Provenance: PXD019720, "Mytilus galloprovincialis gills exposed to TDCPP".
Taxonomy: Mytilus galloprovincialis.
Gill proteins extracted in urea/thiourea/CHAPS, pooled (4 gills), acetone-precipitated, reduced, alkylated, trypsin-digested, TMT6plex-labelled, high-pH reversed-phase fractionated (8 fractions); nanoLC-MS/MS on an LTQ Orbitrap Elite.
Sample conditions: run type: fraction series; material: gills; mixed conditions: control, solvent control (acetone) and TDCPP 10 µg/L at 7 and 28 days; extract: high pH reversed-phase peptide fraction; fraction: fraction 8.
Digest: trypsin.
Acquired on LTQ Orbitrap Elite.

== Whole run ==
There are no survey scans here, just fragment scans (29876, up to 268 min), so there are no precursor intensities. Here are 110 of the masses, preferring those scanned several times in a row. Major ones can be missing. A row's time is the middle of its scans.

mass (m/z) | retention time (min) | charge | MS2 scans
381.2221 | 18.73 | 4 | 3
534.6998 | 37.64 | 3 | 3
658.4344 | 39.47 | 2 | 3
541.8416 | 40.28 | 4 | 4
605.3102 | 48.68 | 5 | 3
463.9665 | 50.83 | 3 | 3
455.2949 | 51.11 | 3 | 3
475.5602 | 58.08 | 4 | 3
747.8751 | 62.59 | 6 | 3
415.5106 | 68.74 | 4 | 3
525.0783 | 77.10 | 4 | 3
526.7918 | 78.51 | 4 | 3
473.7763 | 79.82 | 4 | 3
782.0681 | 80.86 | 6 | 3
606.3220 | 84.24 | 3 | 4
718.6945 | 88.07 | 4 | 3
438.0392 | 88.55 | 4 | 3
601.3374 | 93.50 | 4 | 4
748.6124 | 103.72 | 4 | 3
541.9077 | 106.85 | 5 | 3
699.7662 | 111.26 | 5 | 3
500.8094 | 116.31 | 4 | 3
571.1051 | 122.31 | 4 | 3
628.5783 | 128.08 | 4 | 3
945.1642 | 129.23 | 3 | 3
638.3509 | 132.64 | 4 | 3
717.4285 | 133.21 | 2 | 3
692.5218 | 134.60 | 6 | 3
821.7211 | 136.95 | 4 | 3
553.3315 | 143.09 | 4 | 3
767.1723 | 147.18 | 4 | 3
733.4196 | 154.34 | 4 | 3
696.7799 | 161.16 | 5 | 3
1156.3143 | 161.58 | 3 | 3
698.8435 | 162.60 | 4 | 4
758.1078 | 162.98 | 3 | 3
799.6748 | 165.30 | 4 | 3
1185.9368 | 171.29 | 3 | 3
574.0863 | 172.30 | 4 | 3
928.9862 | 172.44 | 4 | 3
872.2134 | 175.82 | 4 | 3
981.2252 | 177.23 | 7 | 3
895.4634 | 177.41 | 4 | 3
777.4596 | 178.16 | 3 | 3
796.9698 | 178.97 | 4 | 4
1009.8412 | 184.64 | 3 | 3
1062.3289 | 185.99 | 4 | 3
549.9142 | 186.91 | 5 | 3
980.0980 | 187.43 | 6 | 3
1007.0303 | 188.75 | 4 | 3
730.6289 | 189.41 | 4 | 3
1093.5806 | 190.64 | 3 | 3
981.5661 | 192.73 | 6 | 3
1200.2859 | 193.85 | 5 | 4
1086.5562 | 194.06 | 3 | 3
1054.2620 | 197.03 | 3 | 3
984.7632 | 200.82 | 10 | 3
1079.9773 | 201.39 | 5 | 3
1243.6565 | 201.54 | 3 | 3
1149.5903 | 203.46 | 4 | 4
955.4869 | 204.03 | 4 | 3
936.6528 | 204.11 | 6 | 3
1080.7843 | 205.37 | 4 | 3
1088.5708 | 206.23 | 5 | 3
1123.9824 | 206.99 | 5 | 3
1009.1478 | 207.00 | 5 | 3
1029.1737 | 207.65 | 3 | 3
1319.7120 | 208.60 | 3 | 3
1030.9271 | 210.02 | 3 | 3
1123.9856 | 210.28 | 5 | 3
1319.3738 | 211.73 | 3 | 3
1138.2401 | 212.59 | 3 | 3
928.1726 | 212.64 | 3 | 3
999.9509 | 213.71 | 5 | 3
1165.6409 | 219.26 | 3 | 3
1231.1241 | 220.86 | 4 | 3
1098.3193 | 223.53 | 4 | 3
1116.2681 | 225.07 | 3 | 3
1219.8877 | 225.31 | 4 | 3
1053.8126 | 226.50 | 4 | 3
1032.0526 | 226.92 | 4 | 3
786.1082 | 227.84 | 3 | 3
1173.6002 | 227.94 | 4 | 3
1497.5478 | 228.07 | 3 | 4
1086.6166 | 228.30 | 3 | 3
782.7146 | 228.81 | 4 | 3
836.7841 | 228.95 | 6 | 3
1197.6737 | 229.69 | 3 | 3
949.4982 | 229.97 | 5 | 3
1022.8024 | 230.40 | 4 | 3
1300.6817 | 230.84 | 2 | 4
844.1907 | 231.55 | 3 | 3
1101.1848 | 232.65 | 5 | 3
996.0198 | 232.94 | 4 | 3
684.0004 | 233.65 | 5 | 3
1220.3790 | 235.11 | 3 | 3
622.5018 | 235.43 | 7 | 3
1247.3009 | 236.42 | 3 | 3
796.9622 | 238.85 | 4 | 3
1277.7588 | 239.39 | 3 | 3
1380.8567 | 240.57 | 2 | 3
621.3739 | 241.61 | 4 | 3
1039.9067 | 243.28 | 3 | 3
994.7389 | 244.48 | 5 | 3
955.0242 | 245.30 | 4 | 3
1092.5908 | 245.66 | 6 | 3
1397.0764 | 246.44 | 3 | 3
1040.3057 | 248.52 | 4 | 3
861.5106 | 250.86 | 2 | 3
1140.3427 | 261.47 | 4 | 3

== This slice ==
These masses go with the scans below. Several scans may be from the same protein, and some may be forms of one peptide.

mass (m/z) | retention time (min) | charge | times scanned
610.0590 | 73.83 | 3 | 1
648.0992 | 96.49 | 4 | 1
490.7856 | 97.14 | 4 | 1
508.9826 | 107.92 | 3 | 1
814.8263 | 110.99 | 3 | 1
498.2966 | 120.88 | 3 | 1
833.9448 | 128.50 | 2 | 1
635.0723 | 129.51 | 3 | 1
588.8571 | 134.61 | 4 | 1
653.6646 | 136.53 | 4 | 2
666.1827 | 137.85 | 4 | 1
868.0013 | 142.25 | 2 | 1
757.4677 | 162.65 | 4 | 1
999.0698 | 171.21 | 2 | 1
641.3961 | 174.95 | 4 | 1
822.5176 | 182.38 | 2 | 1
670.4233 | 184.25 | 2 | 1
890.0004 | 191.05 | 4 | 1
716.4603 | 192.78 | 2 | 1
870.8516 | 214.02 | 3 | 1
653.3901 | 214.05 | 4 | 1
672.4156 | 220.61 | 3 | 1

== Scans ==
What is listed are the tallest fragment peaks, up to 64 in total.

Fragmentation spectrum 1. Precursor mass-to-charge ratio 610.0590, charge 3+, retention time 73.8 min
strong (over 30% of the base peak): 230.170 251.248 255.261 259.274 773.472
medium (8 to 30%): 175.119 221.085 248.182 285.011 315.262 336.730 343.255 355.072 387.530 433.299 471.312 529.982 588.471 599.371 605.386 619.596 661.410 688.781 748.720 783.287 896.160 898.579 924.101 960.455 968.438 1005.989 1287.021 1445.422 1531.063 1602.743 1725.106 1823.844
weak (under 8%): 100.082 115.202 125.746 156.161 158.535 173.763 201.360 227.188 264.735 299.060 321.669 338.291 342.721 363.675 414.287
Likeliest peptide: (+229.16)-IQQVK(+229.16)PATQK(+229.16) (0.90)
Protein: Tudor domain-containing protein 3 (MGAL_10B080317, A0A8B6H2K8)
Matched peaks:
ion	m/z
y_3	605.386
y_5	773.472
b_1	343.255
b_2	471.312
b_3	599.371
a_1	315.262
whole tag	230.170

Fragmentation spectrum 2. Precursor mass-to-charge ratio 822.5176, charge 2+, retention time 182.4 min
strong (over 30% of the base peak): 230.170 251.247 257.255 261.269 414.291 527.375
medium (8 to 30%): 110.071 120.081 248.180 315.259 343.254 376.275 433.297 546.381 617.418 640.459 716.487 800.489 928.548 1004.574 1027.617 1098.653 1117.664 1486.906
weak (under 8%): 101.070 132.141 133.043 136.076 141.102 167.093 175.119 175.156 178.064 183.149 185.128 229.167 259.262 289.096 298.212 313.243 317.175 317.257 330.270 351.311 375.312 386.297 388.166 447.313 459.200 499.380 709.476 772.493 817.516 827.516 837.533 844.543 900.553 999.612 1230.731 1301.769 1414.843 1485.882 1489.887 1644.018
Likeliest peptide: (+229.16)-LALLC(+57.02)QVALGK(+229.16) (0.99)
Protein: Poly [ADP-ribose] polymerase (MGAL_10B032600, A0A8B6CYA7)
Matched peaks:
ion	m/z
y_1	376.275
y_2	433.297
y_3	546.381
y_4	617.418
y_5	716.487
y_6	844.543
y_7	1004.574
y_8	1117.664
y_10	1301.769
b_1	343.254
b_2	414.291
b_3	527.375
b_4	640.459
b_5	800.489
b_6	928.548
b_7	1027.617
b_8	1098.653
y_6-NH3	827.516
a_1	315.259
a_2	386.297
a_3	499.380
a_5	772.493
a_6	900.553
prec	1644.018
internal AL	185.128
internal C(+57.02)Q	289.096
internal ALL	298.212
internal C(+57.02)QV	388.166
internal C(+57.02)QVA	459.200
imm Q	101.070
imm C(cam)	133.043
whole tag	230.170

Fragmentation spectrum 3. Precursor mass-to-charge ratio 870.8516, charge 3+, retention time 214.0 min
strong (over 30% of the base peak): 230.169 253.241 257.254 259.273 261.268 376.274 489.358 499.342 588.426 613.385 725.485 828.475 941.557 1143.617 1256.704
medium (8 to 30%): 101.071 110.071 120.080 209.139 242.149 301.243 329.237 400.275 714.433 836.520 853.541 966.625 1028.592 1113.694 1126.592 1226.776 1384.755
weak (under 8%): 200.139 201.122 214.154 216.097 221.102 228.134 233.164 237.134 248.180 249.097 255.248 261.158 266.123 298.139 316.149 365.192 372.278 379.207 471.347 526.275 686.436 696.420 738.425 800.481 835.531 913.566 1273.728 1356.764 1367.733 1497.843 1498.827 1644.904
Likeliest peptide: (+229.16)-VAVNTNISDLQIFLQHVIK(+229.16) (0.99)
Protein: Coatomer subunit beta (MGAL_10B014351, A0A8B6F1F4)
Matched peaks:
ion	m/z
y_1	376.274
y_2	489.358
y_3	588.426
y_4	725.485
y_5	853.541
y_6	966.625
y_7	1113.694
y_8	1226.776
b_1	329.237
b_2	400.275
b_3	499.342
b_4	613.385
b_5	714.433
b_6	828.475
b_7	941.557
b_8	1028.592
b_9	1143.617
b_10	1256.704
b_11	1384.755
b_12	1497.843
b_13	1644.904
y_5-NH3	836.520
b_5-H2O	696.420
b_9-NH3	1126.592
b_11-NH3	1367.733
a_1	301.243
a_2	372.278
a_3	471.347
a_5	686.436
a_6	800.481
a_7	913.566
a_11	1356.764
internal NI-CO	200.139
internal IS	201.122
internal HV-CO	209.139
internal LQ-CO	214.154
internal NT	216.097
internal NI	228.134
internal IF-CO	233.164
internal HV	237.134
internal LQ	242.149
internal IF	261.158
internal QH	266.123
internal ISD-H2O	298.139
internal ISD	316.149
internal QHV	365.192
internal LQH	379.207
internal FLQH	526.275
imm Q	101.071
imm H	110.071
imm F	120.080
whole tag	230.169

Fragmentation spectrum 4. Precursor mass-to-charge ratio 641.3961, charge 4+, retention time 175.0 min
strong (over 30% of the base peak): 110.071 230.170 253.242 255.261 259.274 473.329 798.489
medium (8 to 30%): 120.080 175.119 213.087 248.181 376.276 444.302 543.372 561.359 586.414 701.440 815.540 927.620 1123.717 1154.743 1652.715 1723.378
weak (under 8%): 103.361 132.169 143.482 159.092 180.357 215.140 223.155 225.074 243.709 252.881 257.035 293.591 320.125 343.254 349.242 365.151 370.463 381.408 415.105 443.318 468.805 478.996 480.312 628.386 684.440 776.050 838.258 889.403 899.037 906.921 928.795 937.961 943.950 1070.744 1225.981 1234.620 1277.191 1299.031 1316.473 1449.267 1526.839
Likeliest peptide: (+229.16)-IK(+229.16)DLPQLTHLFPDIPK(+229.16) (0.99)
Protein: Signal transducer and activator of transcription 5B (MGAL_10B093535, A0A8B6BH13)
Matched peaks:
ion	m/z
y_1	376.276
y_2	473.329
y_3	586.414
y_4	701.440
y_5	798.489
b_1	343.254
b_3	815.540
b_8(2+)	684.440
internal PD	213.087
internal LT	215.140
imm H	110.071
imm F	120.080
whole tag	230.170

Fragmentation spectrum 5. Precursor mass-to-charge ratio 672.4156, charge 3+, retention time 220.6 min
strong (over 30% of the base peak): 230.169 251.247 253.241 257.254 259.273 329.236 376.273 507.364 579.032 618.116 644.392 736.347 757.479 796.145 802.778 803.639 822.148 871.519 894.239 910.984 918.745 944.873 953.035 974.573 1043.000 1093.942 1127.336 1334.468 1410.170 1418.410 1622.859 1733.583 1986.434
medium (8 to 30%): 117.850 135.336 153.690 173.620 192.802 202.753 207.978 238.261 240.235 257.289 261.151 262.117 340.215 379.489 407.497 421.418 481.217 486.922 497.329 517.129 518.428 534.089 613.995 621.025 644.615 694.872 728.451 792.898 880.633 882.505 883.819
Likeliest peptide: (+229.16)-VPAFLNVTDIAGLVK(+229.16) (0.90)
Protein: Obg-like ATPase 1 (MGAL_10B076908, A0A8B6FBK7)
Matched peaks:
ion	m/z
y_1	376.273
b_1	329.236
b_3	497.329
b_4	644.392
b_5	757.479
b_6	871.519
whole tag	230.169

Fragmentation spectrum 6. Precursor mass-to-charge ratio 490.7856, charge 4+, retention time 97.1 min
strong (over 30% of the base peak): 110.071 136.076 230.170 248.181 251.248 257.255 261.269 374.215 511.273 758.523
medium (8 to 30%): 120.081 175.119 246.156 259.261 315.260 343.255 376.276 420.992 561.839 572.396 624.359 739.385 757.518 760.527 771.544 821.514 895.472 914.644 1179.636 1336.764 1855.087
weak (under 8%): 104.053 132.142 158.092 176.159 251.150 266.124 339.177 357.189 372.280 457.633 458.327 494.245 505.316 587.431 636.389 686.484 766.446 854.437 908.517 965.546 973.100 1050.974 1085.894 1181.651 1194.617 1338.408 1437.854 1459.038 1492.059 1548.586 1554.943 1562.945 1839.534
Likeliest peptide: (+229.16)-K(+229.16)LAMYGVDLHQAR (0.99)
Protein: Erythrocyte membrane protein band 4.1 (MGAL_10B088101, A0A8B6FT17)
Matched peaks:
ion	m/z
y_1	175.119
y_2	246.156
y_3	374.215
y_4	511.273
y_5	624.359
y_6	739.385
y_8	895.472
b_1	587.431
b_3	771.544
b_6(2+)	561.839
b_8	1336.764
y_1-NH3	158.092
y_3-NH3	357.189
y_4-NH3	494.245
imm M	104.053
imm H	110.071
imm Y	136.076
whole tag	230.170

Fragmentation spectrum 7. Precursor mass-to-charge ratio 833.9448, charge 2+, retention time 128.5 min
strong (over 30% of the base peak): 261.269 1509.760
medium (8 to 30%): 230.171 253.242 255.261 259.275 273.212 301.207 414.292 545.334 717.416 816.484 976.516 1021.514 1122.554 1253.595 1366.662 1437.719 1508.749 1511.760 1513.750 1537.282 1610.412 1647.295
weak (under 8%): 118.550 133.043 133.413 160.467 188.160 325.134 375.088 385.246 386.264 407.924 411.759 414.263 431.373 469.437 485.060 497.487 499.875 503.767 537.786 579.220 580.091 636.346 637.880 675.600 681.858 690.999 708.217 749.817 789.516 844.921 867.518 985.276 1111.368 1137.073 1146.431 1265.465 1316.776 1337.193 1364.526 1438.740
Likeliest peptide: (+229.16)-ALMTAVC(+57.02)SSAITGR (0.99)
Protein: eIF4G (A0A140D2S1)
Matched peaks:
ion	m/z
y_10	1021.514
y_11	1122.554
y_12	1253.595
b_1	301.207
b_2	414.292
b_3	545.334
b_5	717.416
b_6	816.484
b_7	976.516
a_1	273.212
imm C(cam)	133.043
whole tag	230.171

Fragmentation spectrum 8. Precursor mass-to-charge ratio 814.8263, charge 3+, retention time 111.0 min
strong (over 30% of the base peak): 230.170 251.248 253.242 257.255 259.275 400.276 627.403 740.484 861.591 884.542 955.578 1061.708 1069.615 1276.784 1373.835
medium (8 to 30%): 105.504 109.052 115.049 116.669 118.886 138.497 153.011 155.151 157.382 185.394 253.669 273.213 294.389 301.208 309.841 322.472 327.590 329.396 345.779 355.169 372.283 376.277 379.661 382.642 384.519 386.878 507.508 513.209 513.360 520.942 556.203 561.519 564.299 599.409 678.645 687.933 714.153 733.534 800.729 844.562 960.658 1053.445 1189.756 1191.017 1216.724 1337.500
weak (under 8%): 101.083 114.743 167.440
Likeliest peptide: (+229.16)-AVLNLSGANPSQTVQK(+229.16)K(+229.16) (0.99)
Protein: Poly [ADP-ribose] polymerase (MGAL_10B032600, A0A8B6CYA7)
Matched peaks:
ion	m/z
y_1	376.277
y_2	733.534
y_3	861.591
y_4	960.658
y_5	1061.708
y_6	1189.756
y_7	1276.784
y_8	1373.835
b_1	301.208
b_2	400.276
b_3	513.360
b_4	627.403
b_5	740.484
b_7	884.542
b_8	955.578
b_9	1069.615
y_3-NH3	844.562
a_1	273.213
a_2	372.283
a_4	599.409
whole tag	230.170

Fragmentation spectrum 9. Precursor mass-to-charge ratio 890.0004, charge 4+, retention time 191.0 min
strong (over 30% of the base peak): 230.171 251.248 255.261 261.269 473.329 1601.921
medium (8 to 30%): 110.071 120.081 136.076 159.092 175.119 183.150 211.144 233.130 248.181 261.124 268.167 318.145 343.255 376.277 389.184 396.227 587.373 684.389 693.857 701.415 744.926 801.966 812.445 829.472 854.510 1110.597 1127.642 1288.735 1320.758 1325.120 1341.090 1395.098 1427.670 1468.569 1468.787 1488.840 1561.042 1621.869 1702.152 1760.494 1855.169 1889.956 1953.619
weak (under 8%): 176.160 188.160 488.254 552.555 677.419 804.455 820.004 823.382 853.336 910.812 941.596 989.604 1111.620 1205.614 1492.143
Likeliest peptide: (+229.16)-IPNK(+229.16)DFDVTLPYGAVMPLGQLQNNPK(+229.16) (0.90)
Protein: Poly [ADP-ribose] polymerase (MGAL_10B032600, A0A8B6CYA7)
Matched peaks:
ion	m/z
y_1	376.277
y_2	473.329
y_3	587.373
y_4	701.415
y_5	829.472
y_8	1127.642
b_1	343.255
b_7	1288.735
b_9	1488.840
b_9(2+)	744.926
b_10	1601.921
b_16(2+)	1110.597
y_4-NH3	684.389
y_5-NH3	812.445
y_10-NH3	1320.758
internal PLG	268.167
internal PYG	318.145
internal PYGA	389.184
internal PLGQ	396.227
internal PYGAV	488.254
imm F	120.081
imm Y	136.076
whole tag	230.171

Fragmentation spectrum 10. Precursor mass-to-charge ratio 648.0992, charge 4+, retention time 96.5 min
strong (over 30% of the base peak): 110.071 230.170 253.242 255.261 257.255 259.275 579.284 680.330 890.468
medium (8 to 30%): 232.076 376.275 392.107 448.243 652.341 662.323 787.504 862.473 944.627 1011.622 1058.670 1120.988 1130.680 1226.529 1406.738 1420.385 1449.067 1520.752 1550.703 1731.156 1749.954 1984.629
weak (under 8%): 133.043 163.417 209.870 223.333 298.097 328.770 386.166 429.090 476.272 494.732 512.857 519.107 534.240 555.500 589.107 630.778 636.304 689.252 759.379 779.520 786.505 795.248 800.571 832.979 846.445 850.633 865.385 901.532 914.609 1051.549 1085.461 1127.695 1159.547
Likeliest peptide: (+229.16)-SMMTPLHC(+57.02)AC(+57.02)INPNK(+229.16)K(+229.16) (0.90)
Protein: Poly [ADP-ribose] polymerase (MGAL_10B032600, A0A8B6CYA7)
Matched peaks:
ion	m/z
y_1	376.275
y_4	944.627
y_5	1058.670
b_2	448.243
b_3	579.284
b_4	680.330
b_6	890.468
b_4-H2O	662.323
b_5-H2O	759.379
a_6	862.473
internal C(+57.02)AC(+57.02)	392.107
imm H	110.071
imm C(cam)	133.043
whole tag	230.170

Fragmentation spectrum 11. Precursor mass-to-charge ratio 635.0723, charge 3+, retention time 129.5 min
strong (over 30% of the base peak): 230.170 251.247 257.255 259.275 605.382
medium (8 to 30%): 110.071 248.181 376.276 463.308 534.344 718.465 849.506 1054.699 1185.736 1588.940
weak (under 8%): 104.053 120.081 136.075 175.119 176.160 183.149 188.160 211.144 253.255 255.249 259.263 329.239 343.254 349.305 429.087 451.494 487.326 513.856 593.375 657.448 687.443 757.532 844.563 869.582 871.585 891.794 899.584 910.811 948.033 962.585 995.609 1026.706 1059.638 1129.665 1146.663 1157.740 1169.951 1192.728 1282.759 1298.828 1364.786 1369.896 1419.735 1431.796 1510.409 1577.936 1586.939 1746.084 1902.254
Likeliest peptide: (+229.16)-GK(+229.16)LSPLMIAASK(+229.16) (0.99)
Protein: Poly [ADP-ribose] polymerase (MGAL_10B032600, A0A8B6CYA7)
Matched peaks:
ion	m/z
y_1	376.276
y_2	463.308
y_3	534.344
y_4	605.382
y_5	718.465
y_6	849.506
y_7	962.585
y_8	1059.638
y_9	1146.663
b_3	757.532
b_4	844.563
b_6	1054.699
b_7	1185.736
b_7(2+)	593.375
b_8	1298.828
a_6	1026.706
a_7	1157.740
imm M	104.053
whole tag	230.170

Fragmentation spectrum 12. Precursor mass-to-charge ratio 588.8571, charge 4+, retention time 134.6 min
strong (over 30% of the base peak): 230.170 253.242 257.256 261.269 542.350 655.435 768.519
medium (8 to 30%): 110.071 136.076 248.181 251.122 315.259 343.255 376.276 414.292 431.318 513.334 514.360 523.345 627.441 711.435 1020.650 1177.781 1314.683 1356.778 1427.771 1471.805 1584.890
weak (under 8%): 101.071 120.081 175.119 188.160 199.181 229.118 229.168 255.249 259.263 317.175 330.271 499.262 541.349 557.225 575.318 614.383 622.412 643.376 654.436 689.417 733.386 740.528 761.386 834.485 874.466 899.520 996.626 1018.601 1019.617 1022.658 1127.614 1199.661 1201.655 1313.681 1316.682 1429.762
Likeliest peptide: (+229.16)-IAQLLIDAGC(+57.02)K(+229.16)PTHK(+229.16) (0.99)
Protein: Poly [ADP-ribose] polymerase (MGAL_10B032600, A0A8B6CYA7)
Matched peaks:
ion	m/z
y_1	376.276
y_2	513.334
y_3	614.383
y_4	711.435
y_7(2+)	643.376
y_8	1356.778
y_9	1471.805
y_10	1584.890
b_1	343.255
b_2	414.292
b_3	542.350
b_4	655.435
b_5	768.519
b_7	996.626
a_1	315.259
a_3	514.360
a_4	627.441
a_5	740.528
internal ID	229.118
internal GC(+57.02)K(+229.16)	575.318
imm Q	101.071
imm H	110.071
whole tag	230.170

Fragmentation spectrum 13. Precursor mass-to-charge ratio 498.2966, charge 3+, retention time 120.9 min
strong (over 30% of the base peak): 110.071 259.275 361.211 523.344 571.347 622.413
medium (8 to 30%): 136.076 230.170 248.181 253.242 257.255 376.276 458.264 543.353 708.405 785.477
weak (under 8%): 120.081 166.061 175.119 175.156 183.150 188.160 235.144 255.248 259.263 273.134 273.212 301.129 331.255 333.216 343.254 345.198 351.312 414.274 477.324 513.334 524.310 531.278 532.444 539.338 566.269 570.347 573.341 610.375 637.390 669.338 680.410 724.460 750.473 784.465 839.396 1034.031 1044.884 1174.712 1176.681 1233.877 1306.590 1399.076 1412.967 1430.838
Likeliest peptide: (+229.16)-MPIHYVFK(+229.16) (0.99)
Protein: Poly [ADP-ribose] polymerase (MGAL_10B032600, A0A8B6CYA7)
Matched peaks:
ion	m/z
y_1	376.276
y_2	523.344
y_3	622.413
y_4	785.477
b_1	361.211
b_2	458.264
b_3	571.347
b_4	708.405
a_1	333.216
a_3	543.353
a_4	680.410
internal HY-CO	273.134
internal HY	301.129
imm H	110.071
imm F	120.081
imm Y	136.076
whole tag	230.170

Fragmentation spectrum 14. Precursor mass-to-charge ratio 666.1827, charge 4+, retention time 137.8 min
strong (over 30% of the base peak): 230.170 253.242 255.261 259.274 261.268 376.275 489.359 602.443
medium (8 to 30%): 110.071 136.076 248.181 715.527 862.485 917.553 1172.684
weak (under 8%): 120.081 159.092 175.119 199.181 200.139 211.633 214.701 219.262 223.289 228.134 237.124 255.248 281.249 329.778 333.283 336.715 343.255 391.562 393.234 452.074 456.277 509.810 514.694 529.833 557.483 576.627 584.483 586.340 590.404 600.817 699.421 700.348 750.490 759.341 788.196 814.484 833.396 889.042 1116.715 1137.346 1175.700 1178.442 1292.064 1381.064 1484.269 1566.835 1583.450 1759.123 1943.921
Likeliest peptide: (+229.16)-YK(+229.16)PIK(+229.16)EVSSGGIILLK(+229.16) (0.99)
Protein: 26S proteasome regulatory subunit N2 (MGAL_10B062801, A0A8B6GSK5)
Matched peaks:
ion	m/z
y_1	376.275
y_2	489.359
y_3	602.443
y_4	715.527
y_9	1116.715
b_1	393.234
b_2	750.490
b_10(2+)	889.042
b_11(2+)	917.553
internal GGI	228.134
imm Y	136.076
whole tag	230.170

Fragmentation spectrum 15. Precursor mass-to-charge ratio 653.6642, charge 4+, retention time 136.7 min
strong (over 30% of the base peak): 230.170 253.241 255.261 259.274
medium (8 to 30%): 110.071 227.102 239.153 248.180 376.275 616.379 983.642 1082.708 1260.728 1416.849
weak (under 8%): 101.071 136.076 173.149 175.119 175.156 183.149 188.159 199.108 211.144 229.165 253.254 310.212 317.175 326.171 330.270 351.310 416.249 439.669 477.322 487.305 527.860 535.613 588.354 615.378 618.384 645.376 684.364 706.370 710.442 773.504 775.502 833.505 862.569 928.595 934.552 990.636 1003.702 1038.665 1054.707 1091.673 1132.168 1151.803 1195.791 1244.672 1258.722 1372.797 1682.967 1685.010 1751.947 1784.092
Likeliest peptide: (+229.16)-WK(+229.16)PLVLPEVTQEK(+229.16)K(+229.16) (0.90)
Protein: Poly [ADP-ribose] polymerase (MGAL_10B032600, A0A8B6CYA7)
Matched peaks:
ion	m/z
y_1	376.275
y_3	862.569
y_4	990.636
y_5	1091.673
y_8	1416.849
b_1	416.249
b_2	773.504
b_4	983.642
b_5	1082.708
b_6	1195.791
y_4-NH3(2+)	487.305
a_5	1054.707
imm Q	101.071
whole tag	230.170

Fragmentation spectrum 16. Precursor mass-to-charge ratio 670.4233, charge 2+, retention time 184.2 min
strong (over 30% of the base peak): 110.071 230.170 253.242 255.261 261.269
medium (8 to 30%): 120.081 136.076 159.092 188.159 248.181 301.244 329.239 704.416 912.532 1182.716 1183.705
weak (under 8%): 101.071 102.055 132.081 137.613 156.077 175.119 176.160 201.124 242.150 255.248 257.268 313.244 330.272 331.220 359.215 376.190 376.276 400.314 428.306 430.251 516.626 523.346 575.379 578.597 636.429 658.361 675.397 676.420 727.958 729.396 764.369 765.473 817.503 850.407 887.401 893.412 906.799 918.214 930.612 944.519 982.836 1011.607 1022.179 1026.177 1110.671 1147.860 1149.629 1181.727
Likeliest peptide: (+229.16)-VVFELFK(+229.16) (0.99)
Protein: Peptidyl-prolyl cis-trans isomerase (MGAL_10B077720, A0A8B6ER39)
Matched peaks:
ion	m/z
y_1	376.276
y_2	523.346
y_3	636.429
y_4	765.473
y_5	912.532
y_6	1011.607
b_1	329.239
b_2	428.306
b_3	575.379
b_4	704.416
b_5	817.503
a_1	301.244
a_2	400.314
a_4	676.420
imm E	102.055
imm F	120.081
whole tag	230.170

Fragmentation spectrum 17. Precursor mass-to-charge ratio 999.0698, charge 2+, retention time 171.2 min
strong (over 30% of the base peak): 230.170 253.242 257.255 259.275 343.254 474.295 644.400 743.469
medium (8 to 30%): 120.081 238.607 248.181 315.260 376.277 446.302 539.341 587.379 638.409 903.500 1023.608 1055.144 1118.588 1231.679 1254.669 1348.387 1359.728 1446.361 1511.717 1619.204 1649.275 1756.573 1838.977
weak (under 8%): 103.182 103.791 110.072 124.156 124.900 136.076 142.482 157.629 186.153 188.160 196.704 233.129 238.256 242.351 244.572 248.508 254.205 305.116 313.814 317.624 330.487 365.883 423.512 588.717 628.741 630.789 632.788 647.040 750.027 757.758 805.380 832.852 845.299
Likeliest peptide: (+229.16)-LMLGVC(+57.02)ASGIQVYK(+229.16) (0.99)
Protein: Erythrocyte membrane protein band 4.1 (MGAL_10B088101, A0A8B6FT17)
Matched peaks:
ion	m/z
y_1	376.277
y_2	539.341
y_3	638.409
y_7	1023.608
y_9	1254.669
b_1	343.254
b_2	474.295
b_3	587.379
b_4	644.400
b_5	743.469
b_6	903.500
b_9	1118.588
b_10	1231.679
b_11	1359.728
a_1	315.260
a_2	446.302
imm Y	136.076
whole tag	230.170

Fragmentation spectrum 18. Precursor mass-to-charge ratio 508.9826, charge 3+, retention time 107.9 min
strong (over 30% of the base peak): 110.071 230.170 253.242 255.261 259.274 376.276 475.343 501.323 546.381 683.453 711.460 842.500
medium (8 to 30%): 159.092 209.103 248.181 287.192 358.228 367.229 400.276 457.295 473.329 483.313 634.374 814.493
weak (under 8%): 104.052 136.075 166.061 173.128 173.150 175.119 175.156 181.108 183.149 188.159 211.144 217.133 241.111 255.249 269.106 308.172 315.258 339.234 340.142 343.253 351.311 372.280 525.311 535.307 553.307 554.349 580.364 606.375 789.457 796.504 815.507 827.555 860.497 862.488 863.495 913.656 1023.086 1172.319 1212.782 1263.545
Likeliest peptide: (+229.16)-GLTPLMHAVK(+229.16) (0.99)
Protein: Poly [ADP-ribose] polymerase (MGAL_10B032600, A0A8B6CYA7)
Matched peaks:
ion	m/z
y_1	376.276
y_2	475.343
y_3	546.381
b_1	287.192
b_2	400.276
b_3	501.323
b_5	711.460
b_6	842.500
b_3-H2O	483.313
b_4-H2O	580.364
a_2	372.280
a_3	473.329
internal HA-CO	181.108
internal PL-CO	183.149
internal HA	209.103
internal PL	211.144
internal MH-CO	241.111
internal MH	269.106
internal HAV	308.172
internal MHA	340.142
imm M	104.052
imm H	110.071
whole tag	230.170

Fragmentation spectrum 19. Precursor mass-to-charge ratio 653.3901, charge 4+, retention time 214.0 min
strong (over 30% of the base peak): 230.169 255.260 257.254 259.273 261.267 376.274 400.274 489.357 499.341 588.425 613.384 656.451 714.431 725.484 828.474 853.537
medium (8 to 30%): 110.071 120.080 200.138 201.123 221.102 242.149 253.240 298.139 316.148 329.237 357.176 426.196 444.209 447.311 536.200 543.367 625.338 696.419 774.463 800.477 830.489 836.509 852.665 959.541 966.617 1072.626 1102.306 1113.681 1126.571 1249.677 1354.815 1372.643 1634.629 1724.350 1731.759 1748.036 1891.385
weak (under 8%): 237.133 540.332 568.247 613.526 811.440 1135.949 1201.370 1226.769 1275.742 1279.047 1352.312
Same neutral mass as scan 3, at another charge and at about the same time. Shared peaks include scan 3's b_6, y_1, y_2, y_3, y_4, y_5, y_6 and y_8.
Likeliest peptide: (+229.16)-VAVNTNISDLQIFLQHVIK(+229.16) (0.99)
Protein: Coatomer subunit beta (MGAL_10B014351, A0A8B6F1F4)
Matched peaks:
ion	m/z
y_1	376.274
y_2	489.357
y_3	588.425
y_4	725.484
y_5	853.537
y_6	966.617
y_8	1226.769
b_1	329.237
b_2	400.274
b_3	499.341
b_4	613.384
b_5	714.431
b_6	828.474
y_5-NH3	836.509
b_5-H2O	696.419
b_6-NH3	811.440
a_6	800.477
internal IS	201.123
internal HV	237.133
internal LQ	242.149
internal ISD-H2O	298.139
internal ISD	316.148
internal DLQ	357.176
internal SDLQ	444.209
imm H	110.071
imm F	120.080
whole tag	230.169

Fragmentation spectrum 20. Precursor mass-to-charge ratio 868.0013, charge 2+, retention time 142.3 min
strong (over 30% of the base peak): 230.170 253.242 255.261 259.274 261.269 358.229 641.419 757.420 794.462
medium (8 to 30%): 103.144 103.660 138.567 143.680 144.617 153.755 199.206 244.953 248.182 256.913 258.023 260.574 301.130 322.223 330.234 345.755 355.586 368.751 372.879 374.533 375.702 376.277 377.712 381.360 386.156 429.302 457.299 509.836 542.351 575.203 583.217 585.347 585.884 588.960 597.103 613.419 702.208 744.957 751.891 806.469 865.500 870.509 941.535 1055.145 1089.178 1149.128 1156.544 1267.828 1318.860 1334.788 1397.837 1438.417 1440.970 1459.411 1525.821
Likeliest peptide: (+229.16)-QVWNLAPYGTK(+229.16) (0.99)
Protein: Signal transducer and activator of transcription 5B (MGAL_10B093535, A0A8B6BH13)
Matched peaks:
ion	m/z
y_1	376.277
y_5	794.462
y_6	865.500
b_1	358.229
b_2	457.299
b_4	757.420
b_5	870.509
b_6	941.535
a_1	330.234
a_2	429.302
whole tag	230.170

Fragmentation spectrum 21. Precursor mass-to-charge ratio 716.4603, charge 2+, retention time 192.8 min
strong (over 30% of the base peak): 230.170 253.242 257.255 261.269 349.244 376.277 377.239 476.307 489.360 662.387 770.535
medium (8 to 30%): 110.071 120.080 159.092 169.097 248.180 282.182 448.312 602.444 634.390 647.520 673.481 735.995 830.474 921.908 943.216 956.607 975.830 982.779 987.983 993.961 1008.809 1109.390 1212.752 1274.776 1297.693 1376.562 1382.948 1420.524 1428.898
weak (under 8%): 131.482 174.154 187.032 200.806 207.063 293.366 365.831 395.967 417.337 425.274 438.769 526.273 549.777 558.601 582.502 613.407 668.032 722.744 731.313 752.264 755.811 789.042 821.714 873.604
Likeliest peptide: (+229.16)-FVWPAILK(+229.16) (0.99)
Protein: Erythrocyte membrane protein band 4.1 (MGAL_10B088101, A0A8B6FT17)
Matched peaks:
ion	m/z
y_1	376.277
y_2	489.360
y_3	602.444
y_4	673.481
y_5	770.535
y_6	956.607
b_1	377.239
b_2	476.307
b_3	662.387
b_5	830.474
a_1	349.244
a_2	448.312
a_3	634.390
internal PA	169.097
internal PAI	282.182
imm F	120.080
imm W	159.092
whole tag	230.170

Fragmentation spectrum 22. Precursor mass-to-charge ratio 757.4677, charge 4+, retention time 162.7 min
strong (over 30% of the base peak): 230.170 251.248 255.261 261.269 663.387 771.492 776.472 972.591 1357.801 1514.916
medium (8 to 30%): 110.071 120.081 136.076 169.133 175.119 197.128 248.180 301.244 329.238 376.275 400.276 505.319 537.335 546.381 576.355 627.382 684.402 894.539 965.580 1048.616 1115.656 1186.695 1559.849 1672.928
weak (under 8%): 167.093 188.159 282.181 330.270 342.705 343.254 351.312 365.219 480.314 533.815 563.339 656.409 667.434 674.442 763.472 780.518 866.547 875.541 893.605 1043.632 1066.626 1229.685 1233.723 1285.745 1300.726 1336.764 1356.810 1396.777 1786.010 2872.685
Likeliest peptide: (+229.16)-YGLK(+229.16)PSEYYLLLK(+229.16)PQGLK(+229.16) (0.90)
Protein: Transporter (MGAL_10B032290, A0A8B6HK91)
Matched peaks:
ion	m/z
y_1	376.275
y_3	546.381
y_4	674.442
y_5	771.492
b_3	563.339
b_7	1233.723
b_8	1396.777
b_9	1559.849
b_10	1672.928
b_11	1786.010
imm Y	136.076
whole tag	230.170

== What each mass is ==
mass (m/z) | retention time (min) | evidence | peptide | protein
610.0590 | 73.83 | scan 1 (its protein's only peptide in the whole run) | (+229.16)-IQQVK(+229.16)PATQK(+229.16) | Tudor domain-containing protein 3 (A0A8B6H2K8) (rests on one peptide)
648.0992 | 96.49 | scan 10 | (+229.16)-SMMTPLHC(+57.02)AC(+57.02)INPNK(+229.16)K(+229.16) | Poly [ADP-ribose] polymerase (A0A8B6CYA7)
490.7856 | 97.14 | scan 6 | (+229.16)-K(+229.16)LAMYGVDLHQAR | Erythrocyte membrane protein band 4.1 (A0A8B6FT17)
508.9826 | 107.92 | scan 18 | (+229.16)-GLTPLMHAVK(+229.16) | Poly [ADP-ribose] polymerase (A0A8B6CYA7)
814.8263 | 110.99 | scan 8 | (+229.16)-AVLNLSGANPSQTVQK(+229.16)K(+229.16) | Poly [ADP-ribose] polymerase (A0A8B6CYA7)
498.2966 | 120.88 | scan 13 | (+229.16)-MPIHYVFK(+229.16) | Poly [ADP-ribose] polymerase (A0A8B6CYA7)
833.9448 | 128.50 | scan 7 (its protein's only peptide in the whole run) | (+229.16)-ALMTAVC(+57.02)SSAITGR | eIF4G (A0A140D2S1) (rests on one peptide)
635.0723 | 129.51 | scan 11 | (+229.16)-GK(+229.16)LSPLMIAASK(+229.16) | Poly [ADP-ribose] polymerase (A0A8B6CYA7)
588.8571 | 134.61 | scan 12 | (+229.16)-IAQLLIDAGC(+57.02)K(+229.16)PTHK(+229.16) | Poly [ADP-ribose] polymerase (A0A8B6CYA7)
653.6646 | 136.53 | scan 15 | (+229.16)-WK(+229.16)PLVLPEVTQEK(+229.16)K(+229.16) | Poly [ADP-ribose] polymerase (A0A8B6CYA7)
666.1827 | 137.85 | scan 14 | (+229.16)-YK(+229.16)PIK(+229.16)EVSSGGIILLK(+229.16) | 26S proteasome regulatory subunit N2 (A0A8B6GSK5)
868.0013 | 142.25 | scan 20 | (+229.16)-QVWNLAPYGTK(+229.16) | Signal transducer and activator of transcription 5B (A0A8B6BH13)
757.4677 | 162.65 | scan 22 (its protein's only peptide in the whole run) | (+229.16)-YGLK(+229.16)PSEYYLLLK(+229.16)PQGLK(+229.16) | Transporter (A0A8B6HK91) (rests on one peptide)
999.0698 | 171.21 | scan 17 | (+229.16)-LMLGVC(+57.02)ASGIQVYK(+229.16) | Erythrocyte membrane protein band 4.1 (A0A8B6FT17)
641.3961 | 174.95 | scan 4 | (+229.16)-IK(+229.16)DLPQLTHLFPDIPK(+229.16) | Signal transducer and activator of transcription 5B (A0A8B6BH13)
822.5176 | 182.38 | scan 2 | (+229.16)-LALLC(+57.02)QVALGK(+229.16) | Poly [ADP-ribose] polymerase (A0A8B6CYA7)
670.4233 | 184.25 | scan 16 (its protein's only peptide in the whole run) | (+229.16)-VVFELFK(+229.16) | Peptidyl-prolyl cis-trans isomerase (A0A8B6ER39) (rests on one peptide)
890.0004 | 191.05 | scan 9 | (+229.16)-IPNK(+229.16)DFDVTLPYGAVMPLGQLQNNPK(+229.16) | Poly [ADP-ribose] polymerase (A0A8B6CYA7)
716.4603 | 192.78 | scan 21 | (+229.16)-FVWPAILK(+229.16) | Erythrocyte membrane protein band 4.1 (A0A8B6FT17)
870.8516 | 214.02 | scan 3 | (+229.16)-VAVNTNISDLQIFLQHVIK(+229.16) | Coatomer subunit beta (A0A8B6F1F4)
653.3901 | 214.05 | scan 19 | (+229.16)-VAVNTNISDLQIFLQHVIK(+229.16) | Coatomer subunit beta (A0A8B6F1F4)
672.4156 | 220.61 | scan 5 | (+229.16)-VPAFLNVTDIAGLVK(+229.16) | Obg-like ATPase 1 (A0A8B6FBK7)

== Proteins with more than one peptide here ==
- Scans 2, 8, 9, 10, 11, 12, 13, 15 and 18: 9 peptides of Poly [ADP-ribose] polymerase (MGAL_10B032600, A0A8B6CYA7). These scans cover residues 53-68, 205-216, 413-427, 590-606, 819-826, 945-958, 1204-1213, 1887-1897 and 1926-1951 of its 1988 residues.
- Scans 4 and 20: 2 peptides of Signal transducer and activator of transcription 5B (MGAL_10B093535, A0A8B6BH13). These scans cover residues 51-61 and 72-87 of its 210 residues.
- Scans 6, 17 and 21: 3 peptides of Erythrocyte membrane protein band 4.1 (MGAL_10B088101, A0A8B6FT17). These scans cover residues 378-390, 397-410 and 418-425 of its 1012 residues.